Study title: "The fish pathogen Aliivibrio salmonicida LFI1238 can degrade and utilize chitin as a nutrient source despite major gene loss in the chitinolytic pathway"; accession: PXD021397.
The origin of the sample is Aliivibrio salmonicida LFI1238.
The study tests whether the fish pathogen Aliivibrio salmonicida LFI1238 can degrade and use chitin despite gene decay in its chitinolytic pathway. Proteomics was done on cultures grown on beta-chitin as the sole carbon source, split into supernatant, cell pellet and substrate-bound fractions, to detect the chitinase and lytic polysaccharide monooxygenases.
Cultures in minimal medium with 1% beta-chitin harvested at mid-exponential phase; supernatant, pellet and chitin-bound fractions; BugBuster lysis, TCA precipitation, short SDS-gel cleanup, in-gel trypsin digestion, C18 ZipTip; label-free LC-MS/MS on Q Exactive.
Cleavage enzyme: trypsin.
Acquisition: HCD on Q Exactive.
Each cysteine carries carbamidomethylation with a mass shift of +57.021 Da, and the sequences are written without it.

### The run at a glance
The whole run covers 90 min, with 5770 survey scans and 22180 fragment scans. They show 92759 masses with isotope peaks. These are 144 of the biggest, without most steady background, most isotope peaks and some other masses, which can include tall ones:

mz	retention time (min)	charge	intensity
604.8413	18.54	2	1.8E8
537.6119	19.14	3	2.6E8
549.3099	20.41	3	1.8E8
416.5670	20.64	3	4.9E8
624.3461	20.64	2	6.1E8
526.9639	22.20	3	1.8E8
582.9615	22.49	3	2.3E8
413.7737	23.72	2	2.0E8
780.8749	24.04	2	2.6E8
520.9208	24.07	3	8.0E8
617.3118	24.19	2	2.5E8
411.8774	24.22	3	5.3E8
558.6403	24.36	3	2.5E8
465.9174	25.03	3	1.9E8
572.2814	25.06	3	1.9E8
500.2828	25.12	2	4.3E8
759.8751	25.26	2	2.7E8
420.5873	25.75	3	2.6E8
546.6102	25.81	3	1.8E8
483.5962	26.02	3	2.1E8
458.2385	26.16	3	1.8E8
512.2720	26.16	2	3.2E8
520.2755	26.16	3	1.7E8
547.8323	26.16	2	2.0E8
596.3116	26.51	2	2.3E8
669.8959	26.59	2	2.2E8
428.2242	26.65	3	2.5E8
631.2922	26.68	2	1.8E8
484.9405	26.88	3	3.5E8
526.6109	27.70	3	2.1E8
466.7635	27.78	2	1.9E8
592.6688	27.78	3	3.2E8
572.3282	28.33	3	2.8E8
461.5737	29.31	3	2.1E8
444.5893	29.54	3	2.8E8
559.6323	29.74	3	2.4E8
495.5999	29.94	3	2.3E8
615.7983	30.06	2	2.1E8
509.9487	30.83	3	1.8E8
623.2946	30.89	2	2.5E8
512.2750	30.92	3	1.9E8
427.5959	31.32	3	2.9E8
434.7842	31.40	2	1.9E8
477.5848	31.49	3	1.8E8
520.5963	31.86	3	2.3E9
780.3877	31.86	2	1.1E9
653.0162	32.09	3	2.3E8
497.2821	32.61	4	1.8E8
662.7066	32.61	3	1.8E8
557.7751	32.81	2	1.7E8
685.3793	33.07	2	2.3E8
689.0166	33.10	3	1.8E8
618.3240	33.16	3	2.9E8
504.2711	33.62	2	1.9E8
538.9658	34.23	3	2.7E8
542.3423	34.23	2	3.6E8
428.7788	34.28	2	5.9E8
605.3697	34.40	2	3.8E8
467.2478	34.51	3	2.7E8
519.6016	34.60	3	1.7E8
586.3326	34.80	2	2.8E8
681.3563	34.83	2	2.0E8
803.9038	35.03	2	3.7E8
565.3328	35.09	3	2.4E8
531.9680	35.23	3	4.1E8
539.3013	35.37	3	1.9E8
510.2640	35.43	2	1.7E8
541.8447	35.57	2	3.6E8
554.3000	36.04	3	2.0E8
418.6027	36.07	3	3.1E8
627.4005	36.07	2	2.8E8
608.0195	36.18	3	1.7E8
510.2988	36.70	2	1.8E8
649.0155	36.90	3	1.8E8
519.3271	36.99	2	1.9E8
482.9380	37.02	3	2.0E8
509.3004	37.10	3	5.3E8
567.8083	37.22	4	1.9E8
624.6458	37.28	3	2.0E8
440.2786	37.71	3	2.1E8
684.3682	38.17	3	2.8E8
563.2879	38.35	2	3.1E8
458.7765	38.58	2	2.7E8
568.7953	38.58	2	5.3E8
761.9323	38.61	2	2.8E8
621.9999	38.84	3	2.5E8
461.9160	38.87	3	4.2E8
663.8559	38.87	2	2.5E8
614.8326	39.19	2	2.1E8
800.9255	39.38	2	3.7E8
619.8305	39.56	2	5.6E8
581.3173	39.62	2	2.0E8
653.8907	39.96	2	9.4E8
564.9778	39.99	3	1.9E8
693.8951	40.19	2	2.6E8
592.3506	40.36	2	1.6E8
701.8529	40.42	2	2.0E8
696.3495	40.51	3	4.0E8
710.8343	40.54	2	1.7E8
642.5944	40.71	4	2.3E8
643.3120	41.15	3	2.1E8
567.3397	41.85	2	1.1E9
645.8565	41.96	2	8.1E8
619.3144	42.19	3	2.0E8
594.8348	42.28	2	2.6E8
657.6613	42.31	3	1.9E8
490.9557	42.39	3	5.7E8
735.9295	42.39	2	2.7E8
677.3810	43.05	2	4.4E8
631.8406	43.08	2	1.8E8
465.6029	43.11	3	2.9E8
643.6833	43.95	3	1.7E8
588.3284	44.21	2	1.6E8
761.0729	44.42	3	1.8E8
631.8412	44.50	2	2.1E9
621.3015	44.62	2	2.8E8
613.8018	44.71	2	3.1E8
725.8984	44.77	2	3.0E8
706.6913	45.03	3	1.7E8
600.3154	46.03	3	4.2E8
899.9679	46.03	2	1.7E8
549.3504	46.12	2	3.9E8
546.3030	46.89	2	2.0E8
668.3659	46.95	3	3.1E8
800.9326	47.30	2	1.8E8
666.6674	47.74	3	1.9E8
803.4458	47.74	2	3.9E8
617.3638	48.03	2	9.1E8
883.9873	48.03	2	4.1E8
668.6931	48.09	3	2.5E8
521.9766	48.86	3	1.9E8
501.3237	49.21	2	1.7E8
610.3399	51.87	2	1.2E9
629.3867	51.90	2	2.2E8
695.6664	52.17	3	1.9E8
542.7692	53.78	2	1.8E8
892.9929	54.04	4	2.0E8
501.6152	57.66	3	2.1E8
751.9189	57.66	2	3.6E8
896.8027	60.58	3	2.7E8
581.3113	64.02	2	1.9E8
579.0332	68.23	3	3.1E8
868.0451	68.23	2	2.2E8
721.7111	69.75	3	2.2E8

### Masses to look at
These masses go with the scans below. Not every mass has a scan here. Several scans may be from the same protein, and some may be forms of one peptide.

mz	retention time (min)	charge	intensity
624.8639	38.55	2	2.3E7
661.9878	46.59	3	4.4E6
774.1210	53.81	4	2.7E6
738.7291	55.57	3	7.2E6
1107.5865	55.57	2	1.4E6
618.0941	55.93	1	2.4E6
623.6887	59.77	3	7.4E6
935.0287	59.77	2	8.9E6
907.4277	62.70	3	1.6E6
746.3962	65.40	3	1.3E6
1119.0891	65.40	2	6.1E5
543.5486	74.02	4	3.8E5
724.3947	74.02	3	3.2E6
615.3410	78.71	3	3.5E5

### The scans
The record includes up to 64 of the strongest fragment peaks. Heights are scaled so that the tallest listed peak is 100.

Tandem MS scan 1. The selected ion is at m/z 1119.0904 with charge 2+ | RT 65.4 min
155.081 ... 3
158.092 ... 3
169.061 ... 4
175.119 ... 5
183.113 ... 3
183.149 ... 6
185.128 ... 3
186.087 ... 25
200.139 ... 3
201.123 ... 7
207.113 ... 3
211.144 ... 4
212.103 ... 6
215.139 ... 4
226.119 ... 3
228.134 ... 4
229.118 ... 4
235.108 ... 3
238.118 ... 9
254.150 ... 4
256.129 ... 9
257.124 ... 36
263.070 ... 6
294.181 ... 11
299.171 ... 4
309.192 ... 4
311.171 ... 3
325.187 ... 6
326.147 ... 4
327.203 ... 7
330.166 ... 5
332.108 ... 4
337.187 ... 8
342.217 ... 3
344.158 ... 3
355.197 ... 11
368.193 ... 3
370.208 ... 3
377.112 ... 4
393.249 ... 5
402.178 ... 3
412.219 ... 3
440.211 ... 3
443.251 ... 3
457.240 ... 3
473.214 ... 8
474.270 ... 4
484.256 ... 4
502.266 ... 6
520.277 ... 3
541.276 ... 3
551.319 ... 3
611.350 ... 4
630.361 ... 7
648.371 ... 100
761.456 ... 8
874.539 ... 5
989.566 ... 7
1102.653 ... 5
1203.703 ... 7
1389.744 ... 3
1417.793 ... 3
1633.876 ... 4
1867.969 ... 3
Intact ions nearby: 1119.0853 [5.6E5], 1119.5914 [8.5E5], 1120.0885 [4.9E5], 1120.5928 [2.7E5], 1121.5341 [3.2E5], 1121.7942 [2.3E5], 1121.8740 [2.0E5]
Possible peptides:
- ANALSFSEDVTLDLIPGTVFK - high
Source protein: Flp pilus assembly protein (rcpC, B6EQZ2)
Fragment matches: int. PG = 155.081 | a_2 = 158.092 | b_2-17 = 169.061 | int. LS-18 = 183.113 | int. IP-28 = 183.149 | int. AL = 185.128 | b_2 = 186.087 | int. LS = 201.123 | int. SF-28 = 207.113 | int. IP = 211.144 | int. TL = 215.139 | int. LD = 229.118 | int. SF = 235.108 | int. PGT-18 = 238.118 | int. PGT = 256.129 | b_3 = 257.124 | y_2 = 294.181 | int. NAL = 299.171 | int. TLD = 330.166 | int. SED = 332.108 | int. PGTV = 355.197 | b_4 = 370.208 | y_3 = 393.249 | b_5-17 = 440.211 | int. TLDL = 443.251 | b_5 = 457.240 | int. PGTVF = 502.266 | y_5 = 551.319 | y_6-18 = 630.361 | y_6 = 648.371 | y_7 = 761.456 | y_8 = 874.539 | y_9 = 989.566 | y_10 = 1102.653 | y_11 = 1203.703 | y_13 = 1417.793 | y_15 = 1633.876 | y_17 = 1867.969

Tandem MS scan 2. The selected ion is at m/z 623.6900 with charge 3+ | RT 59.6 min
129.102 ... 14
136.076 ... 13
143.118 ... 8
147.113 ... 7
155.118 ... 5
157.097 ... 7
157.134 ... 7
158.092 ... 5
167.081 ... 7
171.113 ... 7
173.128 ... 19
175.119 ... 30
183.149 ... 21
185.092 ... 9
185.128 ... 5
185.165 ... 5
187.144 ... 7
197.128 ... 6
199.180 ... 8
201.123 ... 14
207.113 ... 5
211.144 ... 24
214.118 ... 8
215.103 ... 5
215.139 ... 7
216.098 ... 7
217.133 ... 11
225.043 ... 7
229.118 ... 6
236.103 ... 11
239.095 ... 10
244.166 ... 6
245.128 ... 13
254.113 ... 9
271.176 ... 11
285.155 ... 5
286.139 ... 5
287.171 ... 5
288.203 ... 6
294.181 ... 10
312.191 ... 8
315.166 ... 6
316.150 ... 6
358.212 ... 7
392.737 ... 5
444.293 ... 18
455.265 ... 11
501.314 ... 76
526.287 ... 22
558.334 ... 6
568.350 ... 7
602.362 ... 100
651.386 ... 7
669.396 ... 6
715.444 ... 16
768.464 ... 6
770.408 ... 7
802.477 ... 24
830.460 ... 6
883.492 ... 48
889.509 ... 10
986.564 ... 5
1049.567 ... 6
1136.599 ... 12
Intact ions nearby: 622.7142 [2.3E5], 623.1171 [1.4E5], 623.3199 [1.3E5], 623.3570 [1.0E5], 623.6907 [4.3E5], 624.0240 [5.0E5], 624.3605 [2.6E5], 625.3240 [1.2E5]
Possible peptides:
- IPFPITVDPSSITGGVIR - high
Source protein: Flp pilus assembly protein (rcpC, B6EQZ2)
Fragment matches: int. GV-28 = 129.102 | int. GV = 157.097 | y_1-17 = 158.092 | int. PS-18 = 167.081 | int. TV-28 = 173.128 | y_1 = 175.119 | a_2 = 183.149 | int. PS = 185.092 | int. IT-28 = 187.144 | int. IT-18 = 197.128 | int. TV = 201.123 | b_2 = 211.144 | int. GGV = 214.118 | int. VD = 215.103 | int. IT = 215.139 | int. TGG = 216.098 | int. PF-28 = 217.133 | int. PF = 245.128 | y_2-17 = 271.176 | y_2 = 288.203 | int. PIT-18 = 294.181 | int. PIT = 312.191 | int. TGGV = 315.166 | int. TVD = 316.150 | b_3 = 358.212 | y_8-18^2+ = 392.737 | y_4 = 444.293 | b_4 = 455.265 | y_5 = 501.314 | int. PITVD = 526.287 | b_5 = 568.350 | y_6 = 602.362 | b_6-18 = 651.386 | b_6 = 669.396 | y_7 = 715.444 | b_7 = 768.464 | y_8 = 802.477 | b_8 = 883.492 | y_9 = 889.509 | y_10 = 986.564 | b_10-18 = 1049.567 | b_11-18 = 1136.599

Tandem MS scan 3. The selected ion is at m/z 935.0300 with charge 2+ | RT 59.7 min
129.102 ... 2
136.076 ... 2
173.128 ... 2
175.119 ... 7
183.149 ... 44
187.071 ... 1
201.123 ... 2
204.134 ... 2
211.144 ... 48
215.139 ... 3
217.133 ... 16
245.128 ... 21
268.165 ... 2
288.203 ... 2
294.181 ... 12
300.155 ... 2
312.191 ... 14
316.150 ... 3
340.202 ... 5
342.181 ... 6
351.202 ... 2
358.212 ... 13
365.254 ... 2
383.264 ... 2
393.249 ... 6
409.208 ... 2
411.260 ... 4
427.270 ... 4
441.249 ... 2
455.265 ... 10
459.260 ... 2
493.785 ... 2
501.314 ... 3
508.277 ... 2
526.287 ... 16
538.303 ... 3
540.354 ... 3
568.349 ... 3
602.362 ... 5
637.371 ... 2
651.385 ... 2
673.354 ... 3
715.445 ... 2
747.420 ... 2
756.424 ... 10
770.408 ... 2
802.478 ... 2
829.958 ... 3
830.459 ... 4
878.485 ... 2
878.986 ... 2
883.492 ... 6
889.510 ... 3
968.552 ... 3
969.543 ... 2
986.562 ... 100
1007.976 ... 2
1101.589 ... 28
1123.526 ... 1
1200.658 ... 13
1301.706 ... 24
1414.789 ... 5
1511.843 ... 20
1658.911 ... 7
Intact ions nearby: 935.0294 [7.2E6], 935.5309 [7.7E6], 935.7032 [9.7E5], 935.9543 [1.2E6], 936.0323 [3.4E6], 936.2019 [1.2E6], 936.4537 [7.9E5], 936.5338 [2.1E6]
The same neutral mass as scan 2, in a different charge state and at about the same time. Shared peaks include scan 2's y_1, y_2, y_5, y_6, y_7, y_8, y_9 and y_10.
Possible peptides:
- IPFPITVDPSSITGGVIR - high
Source protein: Flp pilus assembly protein (rcpC, B6EQZ2)
Fragment matches: int. TV-28 = 173.128 | y_1 = 175.119 | a_2 = 183.149 | int. TV = 201.123 | b_2 = 211.144 | int. IT = 215.139 | int. PF-28 = 217.133 | int. PF = 245.128 | y_2 = 288.203 | int. PIT-18 = 294.181 | int. PIT = 312.191 | int. TVD = 316.150 | b_3-18 = 340.202 | int. PFP = 342.181 | b_3 = 358.212 | int. PITV = 411.260 | y_4-17 = 427.270 | b_4 = 455.265 | int. FPIT = 459.260 | y_10^2+ = 493.785 | y_5 = 501.314 | int. PITVD = 526.287 | a_5 = 540.354 | b_5 = 568.349 | y_6 = 602.362 | b_6-18 = 651.385 | y_7 = 715.445 | y_15-18^2+ = 747.420 | y_15^2+ = 756.424 | y_8 = 802.478 | y_16^2+ = 829.958 | y_16^2+ isotope = 830.459 | y_17^2+ = 878.485 | y_17^2+ isotope = 878.986 | b_8 = 883.492 | y_9 = 889.510 | y_10-18 = 968.552 | y_10-17 = 969.543 | y_10 = 986.562 | y_11 = 1101.589 | y_12 = 1200.658 | y_13 = 1301.706 | y_14 = 1414.789 | y_15 = 1511.843 | y_16 = 1658.911

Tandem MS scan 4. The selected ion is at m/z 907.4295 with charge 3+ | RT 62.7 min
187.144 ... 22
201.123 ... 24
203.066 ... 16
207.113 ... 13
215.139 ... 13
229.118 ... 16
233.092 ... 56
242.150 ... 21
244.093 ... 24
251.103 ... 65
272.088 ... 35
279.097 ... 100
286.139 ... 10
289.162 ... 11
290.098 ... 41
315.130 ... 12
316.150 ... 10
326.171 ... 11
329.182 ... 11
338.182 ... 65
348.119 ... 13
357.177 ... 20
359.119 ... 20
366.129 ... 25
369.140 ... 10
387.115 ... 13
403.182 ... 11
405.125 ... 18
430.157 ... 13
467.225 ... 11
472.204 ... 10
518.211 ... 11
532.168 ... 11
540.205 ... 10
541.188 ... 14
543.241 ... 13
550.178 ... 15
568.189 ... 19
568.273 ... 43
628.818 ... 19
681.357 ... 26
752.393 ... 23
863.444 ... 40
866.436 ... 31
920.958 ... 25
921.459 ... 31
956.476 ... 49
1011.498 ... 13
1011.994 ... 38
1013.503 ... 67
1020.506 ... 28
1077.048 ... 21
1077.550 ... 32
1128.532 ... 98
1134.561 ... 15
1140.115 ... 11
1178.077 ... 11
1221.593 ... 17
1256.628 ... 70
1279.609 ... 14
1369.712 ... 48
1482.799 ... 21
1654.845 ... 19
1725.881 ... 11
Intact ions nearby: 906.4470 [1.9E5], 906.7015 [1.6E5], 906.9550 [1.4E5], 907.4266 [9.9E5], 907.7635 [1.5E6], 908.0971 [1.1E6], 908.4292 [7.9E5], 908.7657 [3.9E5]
Possible peptides:
- YDSSDLQADAGDILKDFNAITEYR - high
Source protein: Flp pilus assembly protein (rcpC, B6EQZ2)
Fragment matches: int. IT-28 = 187.144 | int. DL-28 = 201.123 | int. DS = 203.066 | int. IT = 215.139 | int. DL = 229.118 | int. LQ = 242.150 | int. DAG = 244.093 | a_2 = 251.103 | int. DSS-18 = 272.088 | b_2 = 279.097 | int. GDI = 286.139 | int. DSS = 290.098 | int. QAD = 315.130 | int. SDL = 316.150 | y_2 = 338.182 | b_3-18 = 348.119 | int. DLQ = 357.177 | int. DAGD = 359.119 | b_3 = 366.129 | int. SSDL = 403.182 | int. DSSD = 405.125 | y_3 = 467.225 | b_5-18 = 550.178 | b_5 = 568.189 | y_4 = 568.273 | y_10^2+ = 628.818 | y_5 = 681.357 | y_6 = 752.393 | y_15^2+ = 863.444 | y_7 = 866.436 | y_16^2+ = 920.958 | y_16^2+ isotope = 921.459 | y_17^2+ = 956.476 | y_18-18^2+ = 1011.498 | y_18-17^2+ = 1011.994 | y_8 = 1013.503 | y_18^2+ = 1020.506 | y_19^2+ = 1077.048 | y_19^2+ isotope = 1077.550 | y_9 = 1128.532 | y_20^2+ = 1134.561 | y_21^2+ = 1178.077 | y_22^2+ = 1221.593 | y_10 = 1256.628 | y_11 = 1369.712 | y_12 = 1482.799 | y_14 = 1654.845 | y_15 = 1725.881

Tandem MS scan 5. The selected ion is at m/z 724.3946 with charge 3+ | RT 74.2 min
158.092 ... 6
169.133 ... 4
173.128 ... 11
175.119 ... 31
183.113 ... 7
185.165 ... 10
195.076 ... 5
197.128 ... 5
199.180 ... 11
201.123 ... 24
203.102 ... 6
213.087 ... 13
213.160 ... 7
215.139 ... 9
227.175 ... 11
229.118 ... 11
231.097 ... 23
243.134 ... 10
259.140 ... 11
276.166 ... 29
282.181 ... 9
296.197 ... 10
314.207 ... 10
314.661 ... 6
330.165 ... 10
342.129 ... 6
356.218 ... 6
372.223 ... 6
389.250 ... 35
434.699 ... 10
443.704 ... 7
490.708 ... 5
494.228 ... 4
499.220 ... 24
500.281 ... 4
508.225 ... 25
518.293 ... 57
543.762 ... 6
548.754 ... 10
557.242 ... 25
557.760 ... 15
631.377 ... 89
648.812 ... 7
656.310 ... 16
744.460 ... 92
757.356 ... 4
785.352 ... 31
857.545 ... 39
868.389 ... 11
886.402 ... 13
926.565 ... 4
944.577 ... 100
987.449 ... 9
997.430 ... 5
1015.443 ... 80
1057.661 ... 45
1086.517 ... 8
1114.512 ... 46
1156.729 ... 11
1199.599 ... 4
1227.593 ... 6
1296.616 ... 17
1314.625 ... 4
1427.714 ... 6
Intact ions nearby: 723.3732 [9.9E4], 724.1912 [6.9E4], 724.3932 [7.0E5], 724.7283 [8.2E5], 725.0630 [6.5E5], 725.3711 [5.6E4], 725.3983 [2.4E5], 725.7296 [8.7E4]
Possible peptides:
- GNRNDVETEVISLILELTR - high
Source protein: Flp pilus assembly protein (rcpC, B6EQZ2)
Fragment matches: y_1-17 = 158.092 | int. IS-28 = 173.128 | y_1 = 175.119 | int. IS-18 = 183.113 | int. VI-28 = 185.165 | int. LT-18 = 197.128 | int. LI-28 = 199.180 | int. IS = 201.123 | int. ET-28 = 203.102 | int. ET-18 = 213.087 | int. VI = 213.160 | int. LT = 215.139 | int. LI = 227.175 | int. VE = 229.118 | int. ET = 231.097 | int. LE = 243.134 | y_2-17 = 259.140 | y_2 = 276.166 | int. ISL-18 = 296.197 | int. ISL = 314.207 | int. VET = 330.165 | int. ILE = 356.218 | y_3-17 = 372.223 | y_3 = 389.250 | b_8-18^2+ = 434.699 | b_8^2+ = 443.704 | b_9-18^2+ = 499.220 | y_4-18 = 500.281 | b_9^2+ = 508.225 | y_4 = 518.293 | b_10-18^2+ = 548.754 | b_5 = 557.242 | b_10^2+ = 557.760 | y_5 = 631.377 | b_12-18^2+ = 648.812 | b_6 = 656.310 | y_6 = 744.460 | a_7 = 757.356 | b_7 = 785.352 | y_7 = 857.545 | b_8-18 = 868.389 | b_8 = 886.402 | y_8-18 = 926.565 | y_8 = 944.577 | a_9 = 987.449 | b_9-18 = 997.430 | b_9 = 1015.443 | y_9 = 1057.661 | a_10 = 1086.517 | b_10 = 1114.512 | y_10 = 1156.729 | a_11 = 1199.599 | b_11 = 1227.593 | b_12-18 = 1296.616 | b_12 = 1314.625 | b_13 = 1427.714

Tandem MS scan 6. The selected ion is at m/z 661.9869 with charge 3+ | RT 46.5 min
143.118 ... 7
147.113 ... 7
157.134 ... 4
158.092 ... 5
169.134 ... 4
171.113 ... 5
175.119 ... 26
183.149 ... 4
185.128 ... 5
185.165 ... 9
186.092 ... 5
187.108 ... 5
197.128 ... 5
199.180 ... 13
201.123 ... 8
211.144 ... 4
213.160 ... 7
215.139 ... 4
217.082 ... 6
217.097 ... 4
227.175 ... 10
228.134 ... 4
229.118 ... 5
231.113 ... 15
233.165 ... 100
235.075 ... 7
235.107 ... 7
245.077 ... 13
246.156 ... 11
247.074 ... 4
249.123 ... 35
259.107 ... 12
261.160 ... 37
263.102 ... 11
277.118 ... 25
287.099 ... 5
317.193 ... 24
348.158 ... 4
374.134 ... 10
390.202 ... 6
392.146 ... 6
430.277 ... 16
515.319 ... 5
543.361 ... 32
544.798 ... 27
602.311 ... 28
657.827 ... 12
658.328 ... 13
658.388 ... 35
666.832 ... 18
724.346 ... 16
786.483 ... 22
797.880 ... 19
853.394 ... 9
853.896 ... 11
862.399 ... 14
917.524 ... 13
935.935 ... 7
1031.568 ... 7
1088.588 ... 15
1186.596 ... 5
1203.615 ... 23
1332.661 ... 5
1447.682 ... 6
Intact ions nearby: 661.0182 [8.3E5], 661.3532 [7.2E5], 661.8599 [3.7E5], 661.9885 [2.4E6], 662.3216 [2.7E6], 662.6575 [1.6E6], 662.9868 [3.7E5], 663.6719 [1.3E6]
Possible peptides: none found

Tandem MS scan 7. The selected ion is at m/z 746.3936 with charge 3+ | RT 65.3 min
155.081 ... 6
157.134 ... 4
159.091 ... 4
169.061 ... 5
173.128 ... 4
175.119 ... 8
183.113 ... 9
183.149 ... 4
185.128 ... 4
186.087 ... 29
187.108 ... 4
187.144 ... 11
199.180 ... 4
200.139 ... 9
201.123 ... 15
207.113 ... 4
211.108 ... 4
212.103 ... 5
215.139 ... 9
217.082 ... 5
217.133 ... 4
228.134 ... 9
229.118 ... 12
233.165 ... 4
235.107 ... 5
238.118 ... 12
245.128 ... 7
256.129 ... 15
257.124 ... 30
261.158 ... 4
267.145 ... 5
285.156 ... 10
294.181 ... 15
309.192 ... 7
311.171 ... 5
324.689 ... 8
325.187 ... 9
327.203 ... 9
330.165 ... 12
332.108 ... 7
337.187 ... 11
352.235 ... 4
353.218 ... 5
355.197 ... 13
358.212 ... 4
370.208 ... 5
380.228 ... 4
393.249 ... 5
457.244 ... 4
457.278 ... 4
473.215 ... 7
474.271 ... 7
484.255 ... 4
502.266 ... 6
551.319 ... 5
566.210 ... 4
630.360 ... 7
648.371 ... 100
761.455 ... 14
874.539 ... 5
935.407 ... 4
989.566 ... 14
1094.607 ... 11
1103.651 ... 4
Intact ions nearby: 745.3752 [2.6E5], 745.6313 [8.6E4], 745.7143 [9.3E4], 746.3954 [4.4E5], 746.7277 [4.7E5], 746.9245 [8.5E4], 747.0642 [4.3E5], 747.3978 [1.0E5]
The same neutral mass as scan 1, in a different charge state and at about the same time. Recurring here: scan 1's b_5, y_2, y_3, y_5, y_6, y_7, y_8 and y_9.
Possible peptides:
- ANALSFSEDVTLDLIPGTVFK - high
Source protein: Flp pilus assembly protein (rcpC, B6EQZ2)
Fragment matches: int. PG = 155.081 | int. AL-28 = 157.134 | b_2-17 = 169.061 | int. LS-28 = 173.128 | int. LS-18 = 183.113 | int. AL = 185.128 | b_2 = 186.087 | int. TL-28 = 187.144 | int. LS = 201.123 | int. SF-28 = 207.113 | int. TL = 215.139 | int. SE = 217.082 | int. LD = 229.118 | int. SF = 235.107 | int. PGT-18 = 238.118 | int. PGT = 256.129 | b_3 = 257.124 | y_2 = 294.181 | y_6^2+ = 324.689 | int. TLD = 330.165 | int. SED = 332.108 | int. PGTV = 355.197 | b_4 = 370.208 | y_3 = 393.249 | b_5 = 457.244 | int. PGTVF = 502.266 | y_5 = 551.319 | y_6-18 = 630.360 | y_6 = 648.371 | y_7 = 761.455 | y_8 = 874.539 | b_9 = 935.407 | y_9 = 989.566

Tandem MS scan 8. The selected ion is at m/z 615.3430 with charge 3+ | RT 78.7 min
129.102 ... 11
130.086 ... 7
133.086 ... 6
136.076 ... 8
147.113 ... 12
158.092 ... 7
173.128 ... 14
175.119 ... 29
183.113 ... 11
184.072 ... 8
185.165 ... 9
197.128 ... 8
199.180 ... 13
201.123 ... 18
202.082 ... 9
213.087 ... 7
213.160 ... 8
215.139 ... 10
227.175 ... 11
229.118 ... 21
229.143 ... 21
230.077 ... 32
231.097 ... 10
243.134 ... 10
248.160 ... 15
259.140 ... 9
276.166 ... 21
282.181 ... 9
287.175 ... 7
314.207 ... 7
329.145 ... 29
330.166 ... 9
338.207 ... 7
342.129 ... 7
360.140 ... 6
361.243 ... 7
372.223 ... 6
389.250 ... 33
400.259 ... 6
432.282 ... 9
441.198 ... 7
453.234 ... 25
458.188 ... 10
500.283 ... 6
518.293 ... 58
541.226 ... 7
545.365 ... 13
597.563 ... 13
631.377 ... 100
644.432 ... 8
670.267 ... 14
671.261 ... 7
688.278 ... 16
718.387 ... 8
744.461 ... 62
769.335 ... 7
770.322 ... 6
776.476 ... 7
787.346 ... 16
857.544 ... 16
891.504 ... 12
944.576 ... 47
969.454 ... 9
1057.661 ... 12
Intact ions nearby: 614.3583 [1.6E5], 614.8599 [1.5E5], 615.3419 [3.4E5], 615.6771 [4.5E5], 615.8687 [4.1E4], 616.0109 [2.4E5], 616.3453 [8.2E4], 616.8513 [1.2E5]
Compared with scan 5, the neutral mass is about 327.15 Da lighter. Shared peaks include that scan's y_2, y_3, y_4, y_5, y_6, y_7, y_8 and y_9. Shifted by that mass: that scan's b_7 to 458.188 (b_4 here), b_9 to 688.278 (b_6 here), b_10 to 787.346 (b_7 here).
Possible peptides:
- NDVETEVISLILELTR - fairly high
Source protein: Flp pilus assembly protein (rcpC, B6EQZ2)
Fragment matches: y_1-17 = 158.092 | int. IS-28 = 173.128 | y_1 = 175.119 | int. IS-18 = 183.113 | int. VI-28 = 185.165 | int. LT-18 = 197.128 | int. LI-28 = 199.180 | int. IS = 201.123 | a_2 = 202.082 | int. ET-18 = 213.087 | int. VI = 213.160 | int. LT = 215.139 | int. LI = 227.175 | int. VE = 229.118 | b_2 = 230.077 | int. ET = 231.097 | int. LE = 243.134 | y_2-17 = 259.140 | y_2 = 276.166 | int. ISL = 314.207 | b_3 = 329.145 | int. VET = 330.166 | int. ETE-18 = 342.129 | int. ETE = 360.140 | y_3-17 = 372.223 | y_3 = 389.250 | b_4 = 458.188 | y_4-18 = 500.283 | y_4 = 518.293 | b_5-18 = 541.226 | y_5 = 631.377 | b_6-18 = 670.267 | b_6 = 688.278 | y_6 = 744.461 | b_7-18 = 769.335 | b_7-17 = 770.322 | b_7 = 787.346 | y_7 = 857.544 | y_8 = 944.576 | b_9-18 = 969.454 | y_9 = 1057.661

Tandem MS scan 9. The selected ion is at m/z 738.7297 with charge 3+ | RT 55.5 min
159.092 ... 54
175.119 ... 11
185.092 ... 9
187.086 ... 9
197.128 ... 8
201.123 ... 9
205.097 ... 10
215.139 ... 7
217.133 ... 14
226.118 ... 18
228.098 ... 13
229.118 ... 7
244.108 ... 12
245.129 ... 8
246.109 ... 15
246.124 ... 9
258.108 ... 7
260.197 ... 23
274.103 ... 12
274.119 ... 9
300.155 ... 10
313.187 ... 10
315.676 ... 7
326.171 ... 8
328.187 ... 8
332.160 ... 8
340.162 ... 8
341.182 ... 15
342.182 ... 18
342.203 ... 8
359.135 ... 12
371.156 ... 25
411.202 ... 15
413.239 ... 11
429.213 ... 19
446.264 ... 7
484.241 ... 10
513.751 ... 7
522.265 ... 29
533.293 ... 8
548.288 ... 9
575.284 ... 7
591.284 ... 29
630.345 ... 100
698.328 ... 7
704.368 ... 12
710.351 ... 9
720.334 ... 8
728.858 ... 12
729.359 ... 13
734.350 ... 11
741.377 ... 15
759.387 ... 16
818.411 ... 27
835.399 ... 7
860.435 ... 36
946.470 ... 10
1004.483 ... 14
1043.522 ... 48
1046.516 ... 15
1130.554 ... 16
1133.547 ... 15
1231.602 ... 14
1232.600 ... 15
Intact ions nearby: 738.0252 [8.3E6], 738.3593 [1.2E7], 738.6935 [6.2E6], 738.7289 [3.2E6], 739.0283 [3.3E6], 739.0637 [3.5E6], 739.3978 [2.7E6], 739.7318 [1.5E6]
Possible peptides:
- SGTIVDILALTSPQNINNSTR - fairly high
Source protein: Flp pilus assembly protein (rcpC, B6EQZ2)
Fragment matches: y_1 = 175.119 | b_3-18 = 228.098 | b_3 = 246.109 | int. IVD = 328.187 | int. PQN = 340.162 | b_4-18 = 341.182 | int. DIL = 342.203 | int. DILA = 413.239 | y_9-17^2+ = 513.751 | y_9^2+ = 522.265 | y_5 = 591.284 | y_6 = 704.368 | y_7 = 818.411 | y_8 = 946.470 | y_9 = 1043.522 | y_10 = 1130.554 | y_11 = 1231.602 | y_11 isotope = 1232.600
Probably co-isolated: FGIEGAYPPFSWTEPSGELK (3+, m/z 738.03): b_2 = 205.097 | y_2 = 260.197 | y_4 = 446.264 | y_5 = 533.293 | b_6 = 575.284 | y_6 = 630.345 | y_7 = 759.387 | b_8 = 835.399 | y_8 = 860.435 | y_9 = 1046.516 | y_10 = 1133.547

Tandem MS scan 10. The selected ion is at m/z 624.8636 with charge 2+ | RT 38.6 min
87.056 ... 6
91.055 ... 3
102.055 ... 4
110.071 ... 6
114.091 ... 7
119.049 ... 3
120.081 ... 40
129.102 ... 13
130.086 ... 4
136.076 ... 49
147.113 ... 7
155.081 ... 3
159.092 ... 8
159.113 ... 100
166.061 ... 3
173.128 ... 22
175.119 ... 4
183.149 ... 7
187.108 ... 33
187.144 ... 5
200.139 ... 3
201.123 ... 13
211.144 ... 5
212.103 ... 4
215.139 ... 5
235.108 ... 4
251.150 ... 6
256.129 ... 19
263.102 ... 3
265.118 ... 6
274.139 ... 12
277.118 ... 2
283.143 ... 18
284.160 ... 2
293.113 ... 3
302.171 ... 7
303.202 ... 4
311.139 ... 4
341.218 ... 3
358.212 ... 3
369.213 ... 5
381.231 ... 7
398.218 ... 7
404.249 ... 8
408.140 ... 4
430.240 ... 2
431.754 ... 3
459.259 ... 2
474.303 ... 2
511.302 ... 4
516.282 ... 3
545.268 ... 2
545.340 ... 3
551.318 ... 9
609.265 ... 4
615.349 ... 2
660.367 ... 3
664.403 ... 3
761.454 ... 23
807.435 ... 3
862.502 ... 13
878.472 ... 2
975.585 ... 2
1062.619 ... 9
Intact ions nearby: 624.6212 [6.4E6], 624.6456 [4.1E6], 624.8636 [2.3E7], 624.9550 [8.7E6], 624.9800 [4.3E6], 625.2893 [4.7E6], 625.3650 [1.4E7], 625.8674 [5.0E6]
Possible peptides:
- SVSITPIFTGVK - high
Source protein: Flp pilus assembly protein (rcpC, B6EQZ2)
Fragment matches: imm F = 120.081 | y_1-18 = 129.102 | y_1-17 = 130.086 | y_1 = 147.113 | a_2 = 159.113 | int. SI-28 = 173.128 | int. PI-28 = 183.149 | b_2 = 187.108 | int. IT-28 = 187.144 | int. SI = 201.123 | int. PI = 211.144 | int. IT = 215.139 | b_3-18 = 256.129 | b_3 = 274.139 | int. SIT-18 = 284.160 | int. SIT = 302.171 | y_3 = 303.202 | int. PIF = 358.212 | b_4-18 = 369.213 | y_7^2+ = 381.231 | y_4 = 404.249 | y_8^2+ = 431.754 | int. TPIF = 459.259 | int. PIFTG = 516.282 | y_5 = 551.318 | int. PIFTGV = 615.349 | y_6 = 664.403 | y_7 = 761.454 | y_8 = 862.502 | y_9 = 975.585 | y_10 = 1062.619

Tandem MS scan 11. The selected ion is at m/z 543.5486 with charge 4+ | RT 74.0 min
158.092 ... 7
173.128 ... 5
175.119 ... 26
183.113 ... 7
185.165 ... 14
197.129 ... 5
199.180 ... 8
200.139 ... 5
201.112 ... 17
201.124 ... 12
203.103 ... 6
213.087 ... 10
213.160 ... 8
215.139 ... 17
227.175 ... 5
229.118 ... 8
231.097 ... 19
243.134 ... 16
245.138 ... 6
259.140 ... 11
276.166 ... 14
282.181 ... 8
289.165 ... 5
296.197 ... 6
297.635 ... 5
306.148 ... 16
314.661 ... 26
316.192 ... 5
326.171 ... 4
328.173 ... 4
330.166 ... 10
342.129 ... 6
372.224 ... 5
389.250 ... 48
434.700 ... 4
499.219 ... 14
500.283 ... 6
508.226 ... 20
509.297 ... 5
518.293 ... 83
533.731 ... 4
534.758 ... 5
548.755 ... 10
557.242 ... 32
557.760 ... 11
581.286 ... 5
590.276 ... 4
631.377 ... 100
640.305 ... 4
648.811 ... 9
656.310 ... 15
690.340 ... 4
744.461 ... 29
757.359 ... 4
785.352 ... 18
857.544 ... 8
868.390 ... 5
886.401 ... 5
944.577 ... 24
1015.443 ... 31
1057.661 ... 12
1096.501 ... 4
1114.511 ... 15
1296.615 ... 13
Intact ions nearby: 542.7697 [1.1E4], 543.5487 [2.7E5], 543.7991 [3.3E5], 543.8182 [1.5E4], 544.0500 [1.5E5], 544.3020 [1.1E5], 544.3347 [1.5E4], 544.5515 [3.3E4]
Same neutral mass as scan 5, in a different charge state and at about the same time. Recurring here: that scan's y_2, y_3, y_4, y_5, y_6, y_7, y_8 and y_9.
Possible peptides:
- GNRNDVETEVISLILELTR - high
Source protein: Flp pilus assembly protein (rcpC, B6EQZ2)
Fragment matches: y_1-17 = 158.092 | int. IS-28 = 173.128 | y_1 = 175.119 | int. IS-18 = 183.113 | int. VI-28 = 185.165 | int. LT-18 = 197.129 | int. LI-28 = 199.180 | int. IS = 201.124 | int. ET-28 = 203.103 | int. ET-18 = 213.087 | int. VI = 213.160 | int. LT = 215.139 | int. LI = 227.175 | int. VE = 229.118 | int. ET = 231.097 | int. LE = 243.134 | y_2-17 = 259.140 | y_2 = 276.166 | y_5^2+ = 316.192 | b_3 = 328.173 | int. VET = 330.166 | y_3-17 = 372.224 | y_3 = 389.250 | b_8-18^2+ = 434.700 | b_9-18^2+ = 499.219 | y_4-18 = 500.283 | b_9^2+ = 508.226 | y_4 = 518.293 | b_10-18^2+ = 548.755 | b_5 = 557.242 | b_10^2+ = 557.760 | y_5 = 631.377 | b_12-18^2+ = 648.811 | b_6 = 656.310 | y_6 = 744.461 | a_7 = 757.359 | b_7 = 785.352 | y_7 = 857.544 | b_8-18 = 868.390 | b_8 = 886.401 | y_8 = 944.577 | b_9 = 1015.443 | y_9 = 1057.661 | b_10-18 = 1096.501 | b_10 = 1114.511 | b_12-18 = 1296.615

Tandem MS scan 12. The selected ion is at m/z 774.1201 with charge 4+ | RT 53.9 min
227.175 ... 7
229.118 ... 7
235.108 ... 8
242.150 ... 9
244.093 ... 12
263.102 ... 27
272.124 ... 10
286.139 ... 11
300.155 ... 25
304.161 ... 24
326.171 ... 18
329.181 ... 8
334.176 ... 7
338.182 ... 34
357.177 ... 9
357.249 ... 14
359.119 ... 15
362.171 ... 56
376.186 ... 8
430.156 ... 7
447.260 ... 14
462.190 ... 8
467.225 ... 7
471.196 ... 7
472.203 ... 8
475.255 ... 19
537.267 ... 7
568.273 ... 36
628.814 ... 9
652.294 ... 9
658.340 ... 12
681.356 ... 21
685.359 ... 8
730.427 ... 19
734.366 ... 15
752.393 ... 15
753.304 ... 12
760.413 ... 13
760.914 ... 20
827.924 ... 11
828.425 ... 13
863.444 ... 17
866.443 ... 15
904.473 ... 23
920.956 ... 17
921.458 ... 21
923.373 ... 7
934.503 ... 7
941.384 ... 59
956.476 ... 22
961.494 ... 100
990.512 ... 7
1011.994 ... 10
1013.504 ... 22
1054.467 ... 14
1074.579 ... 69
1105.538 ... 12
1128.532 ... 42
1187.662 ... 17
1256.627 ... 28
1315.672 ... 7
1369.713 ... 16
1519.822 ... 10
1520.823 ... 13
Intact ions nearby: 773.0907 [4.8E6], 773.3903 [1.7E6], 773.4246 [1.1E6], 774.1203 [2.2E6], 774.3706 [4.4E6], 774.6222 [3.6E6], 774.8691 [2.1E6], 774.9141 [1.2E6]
Against scan 4, the neutral mass is about 373.18 Da heavier. Recurring here: that scan's y_8, y_9, y_10, y_10^2+, y_11, y_15^2+, y_16^2+ and y_17^2+. Moved by the same mass: scan 4's b_2 to 652.294 (b_6 here), b_5 to 941.384 (b_9 here).
Possible peptides:
- STGKYDSSDLQADAGDILKDFNAITEYR - high
Source protein: Flp pilus assembly protein (rcpC, B6EQZ2)
Fragment matches: int. DAG = 244.093 | int. GDI = 286.139 | y_2 = 338.182 | b_4-17 = 357.177 | int. DAGD = 359.119 | b_9-18^2+ = 462.190 | y_3 = 467.225 | b_9^2+ = 471.196 | b_5 = 537.267 | y_4 = 568.273 | y_10^2+ = 628.814 | b_6 = 652.294 | y_5 = 681.356 | y_11^2+ = 685.359 | y_6 = 752.393 | y_14^2+ = 827.924 | y_14^2+ isotope = 828.425 | y_15^2+ = 863.444 | y_7 = 866.443 | y_16^2+ = 920.956 | y_16^2+ isotope = 921.458 | b_9-18 = 923.373 | b_9 = 941.384 | y_17^2+ = 956.476 | y_18-17^2+ = 1011.994 | y_8 = 1013.504 | b_10 = 1054.467 | y_9 = 1128.532 | y_10 = 1256.627 | y_11 = 1369.713
Probably co-isolated: VMPLDMEPTMLLR (2+, m/z 773.39): y_6 = 730.427 | y_8 = 990.512 | y_9 = 1105.538 | y_11 = 1315.672

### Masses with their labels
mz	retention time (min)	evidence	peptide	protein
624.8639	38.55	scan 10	SVSITPIFTGVK	rcpC
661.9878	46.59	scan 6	unassigned	-
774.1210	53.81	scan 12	STGKYDSSDLQADAGDILKDFNAITEYR	rcpC
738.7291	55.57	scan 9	SGTIVDILALTSPQNINNSTR	rcpC
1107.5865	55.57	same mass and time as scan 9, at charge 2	SGTIVDILALTSPQNINNSTR	rcpC
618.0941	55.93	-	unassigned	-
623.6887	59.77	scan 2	IPFPITVDPSSITGGVIR	rcpC
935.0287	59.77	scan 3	IPFPITVDPSSITGGVIR	rcpC
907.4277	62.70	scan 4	YDSSDLQADAGDILKDFNAITEYR	rcpC
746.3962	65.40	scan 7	ANALSFSEDVTLDLIPGTVFK	rcpC
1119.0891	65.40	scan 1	ANALSFSEDVTLDLIPGTVFK	rcpC
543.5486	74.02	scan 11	GNRNDVETEVISLILELTR	rcpC
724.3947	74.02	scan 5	GNRNDVETEVISLILELTR	rcpC
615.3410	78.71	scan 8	NDVETEVISLILELTR	rcpC

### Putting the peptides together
- Scans 1, 2, 3, 4, 5, 7, 8, 9, 10, 11 and 12: 8 peptides of Flp pilus assembly protein (rcpC, B6EQZ2). These scans cover residues 71-91, 123-161, 166-177, 188-206 and 226-253 of its 260 residues.